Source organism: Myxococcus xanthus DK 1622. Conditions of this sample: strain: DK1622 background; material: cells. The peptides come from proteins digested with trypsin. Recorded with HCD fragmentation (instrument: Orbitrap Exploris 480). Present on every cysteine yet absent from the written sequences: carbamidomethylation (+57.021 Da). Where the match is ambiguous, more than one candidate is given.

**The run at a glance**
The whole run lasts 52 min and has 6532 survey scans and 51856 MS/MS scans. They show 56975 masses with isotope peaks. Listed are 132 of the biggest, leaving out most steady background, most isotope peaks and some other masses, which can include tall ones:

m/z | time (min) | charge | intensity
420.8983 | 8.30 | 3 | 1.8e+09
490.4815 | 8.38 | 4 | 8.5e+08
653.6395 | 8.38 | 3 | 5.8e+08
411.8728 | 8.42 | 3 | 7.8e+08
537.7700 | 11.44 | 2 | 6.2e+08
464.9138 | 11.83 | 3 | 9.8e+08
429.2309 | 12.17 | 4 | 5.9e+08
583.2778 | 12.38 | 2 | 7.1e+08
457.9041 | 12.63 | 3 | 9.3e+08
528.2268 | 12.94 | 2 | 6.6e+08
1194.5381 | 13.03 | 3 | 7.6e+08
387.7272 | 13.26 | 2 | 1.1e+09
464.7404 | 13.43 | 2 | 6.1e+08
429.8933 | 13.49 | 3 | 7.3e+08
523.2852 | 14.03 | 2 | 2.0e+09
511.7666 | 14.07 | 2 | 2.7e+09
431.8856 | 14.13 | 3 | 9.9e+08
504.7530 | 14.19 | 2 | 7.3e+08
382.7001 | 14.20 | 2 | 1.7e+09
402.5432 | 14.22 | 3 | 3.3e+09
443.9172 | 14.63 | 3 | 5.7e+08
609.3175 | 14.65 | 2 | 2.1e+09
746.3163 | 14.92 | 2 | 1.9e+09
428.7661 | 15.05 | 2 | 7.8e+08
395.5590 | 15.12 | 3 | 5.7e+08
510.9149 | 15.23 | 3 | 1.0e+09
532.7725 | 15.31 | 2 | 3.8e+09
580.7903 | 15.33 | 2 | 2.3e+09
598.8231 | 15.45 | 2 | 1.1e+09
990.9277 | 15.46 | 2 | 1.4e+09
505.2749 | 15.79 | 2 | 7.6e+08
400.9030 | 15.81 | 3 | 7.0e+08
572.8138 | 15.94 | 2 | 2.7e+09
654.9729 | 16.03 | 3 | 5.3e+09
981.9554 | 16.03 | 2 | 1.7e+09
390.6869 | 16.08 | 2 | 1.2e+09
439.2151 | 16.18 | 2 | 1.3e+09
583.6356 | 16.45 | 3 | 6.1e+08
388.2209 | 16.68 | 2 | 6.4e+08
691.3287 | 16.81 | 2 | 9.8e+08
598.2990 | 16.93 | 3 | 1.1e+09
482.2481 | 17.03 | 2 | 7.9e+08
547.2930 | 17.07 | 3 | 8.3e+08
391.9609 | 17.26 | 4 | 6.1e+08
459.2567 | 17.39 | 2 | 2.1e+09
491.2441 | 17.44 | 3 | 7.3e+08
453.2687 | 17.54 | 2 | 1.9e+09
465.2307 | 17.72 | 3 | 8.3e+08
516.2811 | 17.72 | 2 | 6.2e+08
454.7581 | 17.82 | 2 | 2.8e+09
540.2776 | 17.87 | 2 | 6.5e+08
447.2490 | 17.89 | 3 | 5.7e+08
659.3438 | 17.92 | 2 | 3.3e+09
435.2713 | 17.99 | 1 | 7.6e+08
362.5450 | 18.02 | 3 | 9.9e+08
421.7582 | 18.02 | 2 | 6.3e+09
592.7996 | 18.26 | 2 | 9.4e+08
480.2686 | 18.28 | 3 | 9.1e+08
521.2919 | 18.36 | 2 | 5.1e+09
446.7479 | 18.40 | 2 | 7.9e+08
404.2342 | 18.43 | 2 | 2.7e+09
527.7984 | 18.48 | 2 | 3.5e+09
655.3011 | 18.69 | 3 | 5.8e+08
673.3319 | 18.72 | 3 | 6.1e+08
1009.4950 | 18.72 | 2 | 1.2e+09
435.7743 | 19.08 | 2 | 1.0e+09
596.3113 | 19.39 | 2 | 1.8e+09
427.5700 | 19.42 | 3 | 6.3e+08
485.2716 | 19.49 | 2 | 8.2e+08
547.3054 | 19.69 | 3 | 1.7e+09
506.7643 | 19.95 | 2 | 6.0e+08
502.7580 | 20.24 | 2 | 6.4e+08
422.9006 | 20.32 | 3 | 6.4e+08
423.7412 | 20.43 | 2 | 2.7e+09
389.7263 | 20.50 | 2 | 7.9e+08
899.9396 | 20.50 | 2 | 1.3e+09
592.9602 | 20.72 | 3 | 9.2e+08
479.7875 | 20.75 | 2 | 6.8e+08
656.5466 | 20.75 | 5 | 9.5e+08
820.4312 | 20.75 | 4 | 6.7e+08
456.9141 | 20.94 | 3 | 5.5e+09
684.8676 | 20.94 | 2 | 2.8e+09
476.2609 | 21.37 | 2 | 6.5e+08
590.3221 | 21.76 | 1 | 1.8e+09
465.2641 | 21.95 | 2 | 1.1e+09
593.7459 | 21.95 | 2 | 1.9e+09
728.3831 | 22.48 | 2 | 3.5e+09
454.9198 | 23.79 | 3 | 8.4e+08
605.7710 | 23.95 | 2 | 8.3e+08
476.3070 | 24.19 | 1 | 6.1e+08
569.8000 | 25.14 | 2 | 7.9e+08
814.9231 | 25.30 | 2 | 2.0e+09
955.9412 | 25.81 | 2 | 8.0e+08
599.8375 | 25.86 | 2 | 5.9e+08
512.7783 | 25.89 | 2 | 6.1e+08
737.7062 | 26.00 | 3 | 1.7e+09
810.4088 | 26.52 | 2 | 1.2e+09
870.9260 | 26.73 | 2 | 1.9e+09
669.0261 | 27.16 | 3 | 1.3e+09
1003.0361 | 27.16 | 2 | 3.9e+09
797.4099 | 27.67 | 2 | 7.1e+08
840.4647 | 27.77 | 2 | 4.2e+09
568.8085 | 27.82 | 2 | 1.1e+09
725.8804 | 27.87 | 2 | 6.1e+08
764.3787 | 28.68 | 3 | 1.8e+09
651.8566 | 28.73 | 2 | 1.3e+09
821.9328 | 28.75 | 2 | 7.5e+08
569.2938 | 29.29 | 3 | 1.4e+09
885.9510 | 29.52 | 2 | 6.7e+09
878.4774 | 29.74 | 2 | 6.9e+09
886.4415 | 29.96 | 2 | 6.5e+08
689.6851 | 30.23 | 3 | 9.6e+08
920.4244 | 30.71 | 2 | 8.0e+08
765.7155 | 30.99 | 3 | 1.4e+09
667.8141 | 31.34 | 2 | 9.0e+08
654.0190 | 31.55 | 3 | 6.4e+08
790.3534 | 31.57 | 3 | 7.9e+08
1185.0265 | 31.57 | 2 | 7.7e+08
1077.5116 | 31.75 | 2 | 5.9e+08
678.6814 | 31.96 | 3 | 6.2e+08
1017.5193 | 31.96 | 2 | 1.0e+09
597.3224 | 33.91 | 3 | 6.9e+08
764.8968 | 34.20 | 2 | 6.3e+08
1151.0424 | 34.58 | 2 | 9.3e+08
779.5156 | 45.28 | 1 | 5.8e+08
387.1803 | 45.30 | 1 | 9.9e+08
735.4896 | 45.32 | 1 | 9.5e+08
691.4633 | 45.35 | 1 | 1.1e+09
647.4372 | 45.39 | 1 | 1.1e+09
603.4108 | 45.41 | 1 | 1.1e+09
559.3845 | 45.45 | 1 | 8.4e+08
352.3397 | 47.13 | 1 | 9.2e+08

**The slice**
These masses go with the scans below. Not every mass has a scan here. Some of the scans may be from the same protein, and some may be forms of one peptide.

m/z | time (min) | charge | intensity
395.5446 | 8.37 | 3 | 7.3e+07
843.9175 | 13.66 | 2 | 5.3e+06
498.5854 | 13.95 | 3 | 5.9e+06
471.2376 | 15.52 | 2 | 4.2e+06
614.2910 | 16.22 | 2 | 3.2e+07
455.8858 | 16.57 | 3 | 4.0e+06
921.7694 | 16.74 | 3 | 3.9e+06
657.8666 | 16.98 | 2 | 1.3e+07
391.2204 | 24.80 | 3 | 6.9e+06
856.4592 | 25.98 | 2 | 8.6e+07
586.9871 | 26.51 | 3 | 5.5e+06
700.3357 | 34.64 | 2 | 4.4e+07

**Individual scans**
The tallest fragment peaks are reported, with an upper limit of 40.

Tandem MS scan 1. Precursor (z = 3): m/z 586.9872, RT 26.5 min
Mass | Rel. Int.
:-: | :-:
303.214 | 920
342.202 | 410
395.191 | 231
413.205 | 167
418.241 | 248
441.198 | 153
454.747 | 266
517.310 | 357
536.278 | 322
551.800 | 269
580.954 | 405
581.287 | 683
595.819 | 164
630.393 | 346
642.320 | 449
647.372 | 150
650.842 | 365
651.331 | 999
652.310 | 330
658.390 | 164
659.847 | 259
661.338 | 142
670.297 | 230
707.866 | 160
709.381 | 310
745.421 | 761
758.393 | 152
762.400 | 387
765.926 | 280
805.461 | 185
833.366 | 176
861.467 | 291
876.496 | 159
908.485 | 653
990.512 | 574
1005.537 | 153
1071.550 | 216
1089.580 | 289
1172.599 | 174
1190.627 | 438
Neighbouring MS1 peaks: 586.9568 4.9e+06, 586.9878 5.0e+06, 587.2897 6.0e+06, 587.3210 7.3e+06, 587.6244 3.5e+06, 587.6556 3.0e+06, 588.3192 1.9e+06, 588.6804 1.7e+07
Candidate peptides:
1) DLLVQTVEVDSDLKGK - near certain
From: Peptidase, S8A (Subtilisin) subfamily (MXAN_0653, Q1DEK2)
Interpreted peaks:
- 647.37: y6
- 762.40: y7
- 861.47: y8
- 990.51: y9
- 1089.58: y10
- 1190.63: y11
- 595.82: y11 2+
- 659.85: y12 2+
- 709.38: y13 2+
- 765.93: y14 2+
- 342.20: b3
- 650.84: y12-H2O 2+
- 651.33: y12-NH3 2+
Probable second peptide in the scan: APEAFGELIAR, 2+, precursor 587.31. Ions: y6 658.39, y7 805.46, y8 876.50, y9 1005.54

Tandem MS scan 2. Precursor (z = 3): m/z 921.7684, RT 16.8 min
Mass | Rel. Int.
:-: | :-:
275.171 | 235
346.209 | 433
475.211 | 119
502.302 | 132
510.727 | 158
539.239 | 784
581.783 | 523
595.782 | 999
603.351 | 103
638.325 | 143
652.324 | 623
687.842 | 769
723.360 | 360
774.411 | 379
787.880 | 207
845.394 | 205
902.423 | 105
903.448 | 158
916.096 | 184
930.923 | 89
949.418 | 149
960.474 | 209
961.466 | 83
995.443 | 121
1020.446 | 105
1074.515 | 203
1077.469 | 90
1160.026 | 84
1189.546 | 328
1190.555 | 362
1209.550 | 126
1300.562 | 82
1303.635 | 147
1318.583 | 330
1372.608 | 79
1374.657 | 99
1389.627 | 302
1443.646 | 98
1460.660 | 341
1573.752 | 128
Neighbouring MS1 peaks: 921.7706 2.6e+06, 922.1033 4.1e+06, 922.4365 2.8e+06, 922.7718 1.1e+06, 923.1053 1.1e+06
Candidate peptides:
1) GSGTDHGTHVAGIIAAEDNGEGNTGVAAGK - near certain
From: Peptidase, S8A (Subtilisin) subfamily (MXAN_0653, Q1DEK2)
Interpreted peaks:
- 275.17: y3
- 346.21: y4
- 502.30: y6
- 603.35: y7
- 774.41: y9
- 903.45: y10
- 960.47: y11
- 1074.52: y12
- 1189.55: y13
- 1318.58: y14
- 1389.63: y15
- 1460.66: y16
- 1573.75: y17
- 949.42: b10
- 475.21: b10 2+
- 1020.45: b11
- 510.73: b11 2+
- 1077.47: b12
- 539.24: b12 2+
- 1190.56: b13
- 595.78: b13 2+
- 1303.64: b14
- 652.32: b14 2+
- 687.84: b15 2+
- 723.36: b16 2+
- 787.88: b17 2+
- 845.39: b18 2+
- 902.42: b19 2+
- 930.92: b20 2+
- 995.44: b21 2+
- 1160.03: b25 2+
- 1209.55: b26 2+
- 1300.56: y14-H2O
- 1372.61: y15-NH3
- 1443.65: y16-NH3
- 916.10: precursor-NH3 3+

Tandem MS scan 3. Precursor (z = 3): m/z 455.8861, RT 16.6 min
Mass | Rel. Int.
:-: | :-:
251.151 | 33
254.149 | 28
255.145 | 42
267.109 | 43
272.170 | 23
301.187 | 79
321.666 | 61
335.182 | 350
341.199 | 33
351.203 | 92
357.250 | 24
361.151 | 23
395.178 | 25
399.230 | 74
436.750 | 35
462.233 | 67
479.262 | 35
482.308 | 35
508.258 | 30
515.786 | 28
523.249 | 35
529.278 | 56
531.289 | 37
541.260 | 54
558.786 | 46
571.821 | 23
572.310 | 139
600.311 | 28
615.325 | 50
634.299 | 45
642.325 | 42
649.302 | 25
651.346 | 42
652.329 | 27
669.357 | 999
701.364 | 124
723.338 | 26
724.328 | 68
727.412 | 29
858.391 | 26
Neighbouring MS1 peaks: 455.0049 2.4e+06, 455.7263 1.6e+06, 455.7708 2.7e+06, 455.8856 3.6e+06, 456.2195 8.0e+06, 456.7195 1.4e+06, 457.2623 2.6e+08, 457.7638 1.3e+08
Candidate peptides:
1) GAEHITDYQFGK - very likely
From: CENP-V/GFA domain-containing protein (MXAN_5977, Q1CZR1)
Interpreted peaks:
- 351.20: y3
- 479.26: y4
- 642.33: y5
- 321.67: y5 2+
- 724.33: b7
- 462.23: y4-NH3

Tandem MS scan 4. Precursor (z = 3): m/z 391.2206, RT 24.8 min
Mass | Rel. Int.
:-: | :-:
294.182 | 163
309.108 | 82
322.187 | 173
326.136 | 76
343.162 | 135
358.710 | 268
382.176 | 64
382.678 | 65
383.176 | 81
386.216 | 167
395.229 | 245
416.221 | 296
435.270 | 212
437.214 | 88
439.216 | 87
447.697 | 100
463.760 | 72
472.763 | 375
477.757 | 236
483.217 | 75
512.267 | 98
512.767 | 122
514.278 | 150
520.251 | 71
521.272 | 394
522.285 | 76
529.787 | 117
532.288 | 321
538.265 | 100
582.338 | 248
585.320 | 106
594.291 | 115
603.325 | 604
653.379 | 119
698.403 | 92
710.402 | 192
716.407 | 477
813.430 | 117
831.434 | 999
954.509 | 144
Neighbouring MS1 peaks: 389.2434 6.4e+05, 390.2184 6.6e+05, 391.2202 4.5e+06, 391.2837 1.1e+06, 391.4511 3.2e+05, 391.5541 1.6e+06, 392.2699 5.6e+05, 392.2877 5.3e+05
Candidate peptides:
1) LNLDLAHTFK - near certain
From: Peptidase, S8A (Subtilisin) subfamily (MXAN_0653, Q1DEK2)
Interpreted peaks:
- 294.18: y2
- 395.23: y3
- 532.29: y4
- 603.33: y5
- 716.41: y6
- 358.71: y6 2+
- 831.43: y7
- 416.22: y7 2+
- 472.76: y8 2+
- 529.79: y9 2+
- 514.28: y4-H2O
- 585.32: y5-H2O
- 698.40: y6-H2O
- 813.43: y7-H2O
- 463.76: y8-H2O 2+
- 521.27: y9-NH3 2+
- 439.22: b4-NH3
- 322.19: LAH internal
- 343.16: NLD internal
- 437.21: DLAH internal

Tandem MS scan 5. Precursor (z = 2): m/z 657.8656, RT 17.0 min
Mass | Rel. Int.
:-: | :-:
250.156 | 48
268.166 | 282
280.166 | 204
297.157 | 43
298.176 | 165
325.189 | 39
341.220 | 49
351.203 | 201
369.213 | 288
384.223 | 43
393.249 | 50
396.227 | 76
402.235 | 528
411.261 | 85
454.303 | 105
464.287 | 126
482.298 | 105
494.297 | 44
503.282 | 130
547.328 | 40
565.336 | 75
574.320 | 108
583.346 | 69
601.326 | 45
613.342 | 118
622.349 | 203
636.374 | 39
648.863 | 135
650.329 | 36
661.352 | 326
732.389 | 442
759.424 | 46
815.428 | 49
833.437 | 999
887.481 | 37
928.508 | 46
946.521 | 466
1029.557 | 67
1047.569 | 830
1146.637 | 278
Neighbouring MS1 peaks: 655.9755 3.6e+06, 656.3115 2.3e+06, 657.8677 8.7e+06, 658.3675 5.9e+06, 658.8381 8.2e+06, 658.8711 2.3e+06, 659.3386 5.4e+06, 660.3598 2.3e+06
Candidate peptides:
1) APVTLTASATPSAK - near certain
From: Peptidase, S8A (Subtilisin) subfamily (MXAN_0653, Q1DEK2)
Interpreted peaks:
- 402.24: y4
- 503.28: y5
- 574.32: y6
- 661.35: y7
- 732.39: y8
- 833.44: y9
- 946.52: y10
- 1047.57: y11
- 1146.64: y12
- 622.35: y13 2+
- 268.17: b3
- 369.21: b4
- 482.30: b5
- 583.35: b6
- 384.22: y4-H2O
- 815.43: y9-H2O
- 928.51: y10-H2O
- 1029.56: y11-H2O
- 613.34: y13-H2O 2+
- 250.16: b3-H2O
- 351.20: b4-H2O
- 464.29: b5-H2O
- 565.34: b6-H2O
- 636.37: b7-H2O
- 341.22: a4
- 454.30: a5
- 648.86: precursor-H2O 2+
- 280.17: PVT-H2O internal
- 298.18: PVT internal
- 411.26: PVTL internal

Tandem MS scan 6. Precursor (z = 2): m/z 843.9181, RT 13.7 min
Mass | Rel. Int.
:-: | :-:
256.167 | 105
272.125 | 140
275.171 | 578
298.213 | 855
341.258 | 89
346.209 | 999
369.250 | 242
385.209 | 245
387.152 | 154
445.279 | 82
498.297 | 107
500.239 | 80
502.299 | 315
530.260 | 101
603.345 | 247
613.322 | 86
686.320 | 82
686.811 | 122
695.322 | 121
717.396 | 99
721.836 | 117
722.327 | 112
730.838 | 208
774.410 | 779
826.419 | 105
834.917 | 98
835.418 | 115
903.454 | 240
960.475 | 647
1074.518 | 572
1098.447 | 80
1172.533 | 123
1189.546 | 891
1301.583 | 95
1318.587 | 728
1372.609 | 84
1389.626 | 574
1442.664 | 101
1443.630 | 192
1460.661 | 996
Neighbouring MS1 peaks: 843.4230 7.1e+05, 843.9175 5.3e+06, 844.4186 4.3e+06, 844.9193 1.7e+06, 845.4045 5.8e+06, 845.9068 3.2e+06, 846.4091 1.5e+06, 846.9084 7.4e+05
Against scan 2, the neutral mass is about 1076.46 Da lighter. The peaks in common include scan 2's y9, y10, y11, y12, y13, y14, y15 and y16.
Candidate peptides:
1) IIAAEDNGEGNTGVAAGK - near certain
From: Peptidase, S8A (Subtilisin) subfamily (MXAN_0653, Q1DEK2)
Interpreted peaks:
- 275.17: y3
- 346.21: y4
- 445.28: y5
- 502.30: y6
- 603.35: y7
- 717.40: y8
- 774.41: y9
- 903.45: y10
- 960.48: y11
- 1074.52: y12
- 1189.55: y13
- 1318.59: y14
- 1389.63: y15
- 695.32: y15 2+
- 1460.66: y16
- 730.84: y16 2+
- 298.21: b3
- 369.25: b4
- 498.30: b5
- 613.32: b6
- 1372.61: y15-NH3
- 1442.66: y16-H2O
- 1443.63: y16-NH3
- 721.84: y16-H2O 2+
- 722.33: y16-NH3 2+
- 341.26: a4
- 834.92: precursor-H2O 2+
- 256.17: IAA internal
- 272.13: AAE internal
- 385.21: IAAE internal
- 387.15: AAED internal
- 835.42: precursor-H2O 2+ iso1

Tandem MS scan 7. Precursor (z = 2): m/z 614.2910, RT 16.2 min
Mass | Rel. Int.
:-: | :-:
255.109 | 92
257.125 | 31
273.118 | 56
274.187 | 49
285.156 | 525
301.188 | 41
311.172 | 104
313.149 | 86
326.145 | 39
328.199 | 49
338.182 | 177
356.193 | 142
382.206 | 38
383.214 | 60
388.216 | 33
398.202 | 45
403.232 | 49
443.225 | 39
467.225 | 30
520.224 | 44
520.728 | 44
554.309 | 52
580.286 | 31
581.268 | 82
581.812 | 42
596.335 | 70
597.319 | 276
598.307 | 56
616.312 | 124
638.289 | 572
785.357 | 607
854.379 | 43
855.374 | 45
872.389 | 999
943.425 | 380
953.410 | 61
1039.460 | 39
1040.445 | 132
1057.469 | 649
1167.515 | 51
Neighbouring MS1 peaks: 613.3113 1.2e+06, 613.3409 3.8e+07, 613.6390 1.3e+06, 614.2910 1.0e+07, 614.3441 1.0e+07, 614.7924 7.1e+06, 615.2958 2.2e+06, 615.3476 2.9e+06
Candidate peptides:
1) AVNASFGNEYR - near certain
From: Peptidase, S8A (Subtilisin) subfamily (MXAN_0653, Q1DEK2)
Interpreted peaks:
- 338.18: y2
- 467.23: y3
- 581.27: y4
- 638.29: y5
- 785.36: y6
- 872.39: y7
- 943.43: y8
- 1057.47: y9
- 285.16: b3
- 356.19: b4
- 443.23: b5
- 854.38: y7-H2O
- 1039.46: y9-H2O
- 1040.45: y9-NH3
- 520.73: y9-NH3 2+
- 328.20: a4
- 255.11: NAS-H2O internal
- 273.12: NAS internal

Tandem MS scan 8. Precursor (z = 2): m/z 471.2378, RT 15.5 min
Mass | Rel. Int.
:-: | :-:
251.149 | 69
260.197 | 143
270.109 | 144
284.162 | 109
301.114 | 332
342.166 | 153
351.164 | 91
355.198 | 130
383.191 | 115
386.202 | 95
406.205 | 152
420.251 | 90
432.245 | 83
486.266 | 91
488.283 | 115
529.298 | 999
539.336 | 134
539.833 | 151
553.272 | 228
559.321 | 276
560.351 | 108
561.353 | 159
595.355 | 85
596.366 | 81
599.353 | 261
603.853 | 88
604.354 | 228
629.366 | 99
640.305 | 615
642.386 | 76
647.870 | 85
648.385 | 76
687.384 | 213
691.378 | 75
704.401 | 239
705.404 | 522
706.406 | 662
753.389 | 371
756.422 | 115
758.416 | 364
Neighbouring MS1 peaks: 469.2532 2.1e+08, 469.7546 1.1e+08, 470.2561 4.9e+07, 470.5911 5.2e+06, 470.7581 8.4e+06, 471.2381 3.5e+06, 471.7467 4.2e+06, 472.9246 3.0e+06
Candidate peptides:
1) STLSFSGSR - near certain
From: Stringent starvation protein B (MXAN_2058, Q1DAN6)
Interpreted peaks:
- 406.21: y4
- 553.27: y5
- 640.31: y6
- 753.39: y7
- 284.16: b3-H2O

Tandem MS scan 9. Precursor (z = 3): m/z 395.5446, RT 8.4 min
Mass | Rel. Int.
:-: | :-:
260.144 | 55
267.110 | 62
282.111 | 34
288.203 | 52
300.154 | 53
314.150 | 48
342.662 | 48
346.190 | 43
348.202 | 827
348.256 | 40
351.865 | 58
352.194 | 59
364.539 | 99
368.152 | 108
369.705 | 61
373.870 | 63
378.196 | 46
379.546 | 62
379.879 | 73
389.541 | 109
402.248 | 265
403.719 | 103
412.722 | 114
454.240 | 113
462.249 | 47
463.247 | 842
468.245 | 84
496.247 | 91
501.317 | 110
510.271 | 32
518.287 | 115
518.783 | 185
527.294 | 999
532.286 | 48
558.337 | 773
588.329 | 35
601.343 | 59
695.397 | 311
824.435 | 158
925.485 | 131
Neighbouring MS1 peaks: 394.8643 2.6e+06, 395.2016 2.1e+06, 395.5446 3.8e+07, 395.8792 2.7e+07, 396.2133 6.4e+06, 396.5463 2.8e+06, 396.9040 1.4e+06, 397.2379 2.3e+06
Candidate peptides:
1) MKTEHGVNIR - near certain
From: Peptidase, S8A (Subtilisin) subfamily (MXAN_0653, Q1DEK2)
Interpreted peaks:
- 288.20: y2
- 402.25: y3
- 501.32: y4
- 558.34: y5
- 695.40: y6
- 348.20: y6 2+
- 824.44: y7
- 412.72: y7 2+
- 925.49: y8
- 463.25: y8 2+
- 527.29: y9 2+
- 351.87: y9 3+
- 260.14: b2
- 314.15: b5 2+
- 342.66: b6 2+
- 403.72: y7-H2O 2+
- 454.24: y8-H2O 2+
- 518.29: y9-H2O 2+
- 518.78: y9-NH3 2+
- 389.54: precursor-H2O 3+
- 267.11: EH internal

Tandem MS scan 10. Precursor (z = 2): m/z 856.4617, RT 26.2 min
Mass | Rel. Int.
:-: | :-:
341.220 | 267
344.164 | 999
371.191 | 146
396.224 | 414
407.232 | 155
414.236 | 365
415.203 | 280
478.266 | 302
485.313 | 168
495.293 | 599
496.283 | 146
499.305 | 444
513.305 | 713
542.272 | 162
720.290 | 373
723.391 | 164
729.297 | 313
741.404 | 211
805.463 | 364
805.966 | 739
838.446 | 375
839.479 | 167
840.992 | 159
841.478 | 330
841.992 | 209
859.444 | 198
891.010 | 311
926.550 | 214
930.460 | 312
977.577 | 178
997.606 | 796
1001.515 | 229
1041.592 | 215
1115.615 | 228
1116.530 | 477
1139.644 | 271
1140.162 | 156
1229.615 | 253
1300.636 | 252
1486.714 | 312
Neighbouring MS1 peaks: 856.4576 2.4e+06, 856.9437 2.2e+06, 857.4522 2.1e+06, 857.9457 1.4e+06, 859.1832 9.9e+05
Candidate peptides: no confident match

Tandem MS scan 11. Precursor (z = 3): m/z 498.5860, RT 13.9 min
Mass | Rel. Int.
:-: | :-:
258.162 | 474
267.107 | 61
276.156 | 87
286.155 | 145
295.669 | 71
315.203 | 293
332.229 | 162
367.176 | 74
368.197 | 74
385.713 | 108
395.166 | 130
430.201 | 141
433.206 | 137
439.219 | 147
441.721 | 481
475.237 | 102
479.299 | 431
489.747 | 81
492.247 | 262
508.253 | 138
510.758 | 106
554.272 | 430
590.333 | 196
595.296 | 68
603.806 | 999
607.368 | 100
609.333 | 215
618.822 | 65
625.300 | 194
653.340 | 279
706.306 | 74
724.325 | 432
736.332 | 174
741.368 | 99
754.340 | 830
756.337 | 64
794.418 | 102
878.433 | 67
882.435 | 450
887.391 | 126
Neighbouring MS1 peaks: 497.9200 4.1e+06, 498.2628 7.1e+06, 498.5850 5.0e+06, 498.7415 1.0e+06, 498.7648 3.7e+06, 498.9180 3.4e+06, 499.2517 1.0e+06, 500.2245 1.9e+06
Compared with scan 3, the neutral mass is about 128.10 Da heavier. Shared peaks include scan 3's b7. Shifted by that mass, divided by the ion's charge: that scan's y3 to 479.30 (y4 here), y5 2+ to 385.71 (y6 2+ here).
Candidate peptides:
1) GAEHITDYQFGKK - near certain
From: CENP-V/GFA domain-containing protein (MXAN_5977, Q1CZR1)
Interpreted peaks:
- 332.23: y3
- 479.30: y4
- 385.71: y6 2+
- 618.82: y10 2+
- 395.17: b4
- 508.25: b5
- 724.33: b7
- 887.39: b8
- 315.20: y3-NH3
- 590.33: y5-NH3
- 295.67: y5-NH3 2+
- 706.31: b7-H2O

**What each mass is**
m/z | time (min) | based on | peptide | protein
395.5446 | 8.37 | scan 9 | MKTEHGVNIR | Peptidase, S8A (Subtilisin) subfamily (Q1DEK2)
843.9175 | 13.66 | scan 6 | IIAAEDNGEGNTGVAAGK | Peptidase, S8A (Subtilisin) subfamily (Q1DEK2)
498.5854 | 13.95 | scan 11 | GAEHITDYQFGKK | CENP-V/GFA domain-containing protein (Q1CZR1)
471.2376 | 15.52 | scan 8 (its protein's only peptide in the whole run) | STLSFSGSR | Stringent starvation protein B (Q1DAN6) (rests on one peptide)
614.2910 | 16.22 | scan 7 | AVNASFGNEYR | Peptidase, S8A (Subtilisin) subfamily (Q1DEK2)
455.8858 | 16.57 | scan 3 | GAEHITDYQFGK | CENP-V/GFA domain-containing protein (Q1CZR1)
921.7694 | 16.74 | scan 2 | GSGTDHGTHVAGIIAAEDNGEGNTGVAAGK | Peptidase, S8A (Subtilisin) subfamily (Q1DEK2)
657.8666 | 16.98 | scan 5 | APVTLTASATPSAK | Peptidase, S8A (Subtilisin) subfamily (Q1DEK2)
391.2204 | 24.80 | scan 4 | LNLDLAHTFK | Peptidase, S8A (Subtilisin) subfamily (Q1DEK2)
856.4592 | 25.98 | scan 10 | unknown | -
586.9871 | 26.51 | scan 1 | DLLVQTVEVDSDLKGK | Peptidase, S8A (Subtilisin) subfamily (Q1DEK2)
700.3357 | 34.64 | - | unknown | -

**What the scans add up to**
- Scans 1, 2, 4, 5, 6, 7 and 9: 7 peptides of Peptidase, S8A (Subtilisin) subfamily (MXAN_0653, Q1DEK2). These scans cover residues 171-184, 208-217, 364-393, 422-442 and 567-582 of its 611 residues.
- Scans 3 and 11: 2 peptides of CENP-V/GFA domain-containing protein (MXAN_5977, Q1CZR1). These scans cover residues 69-81 of its 133 residues.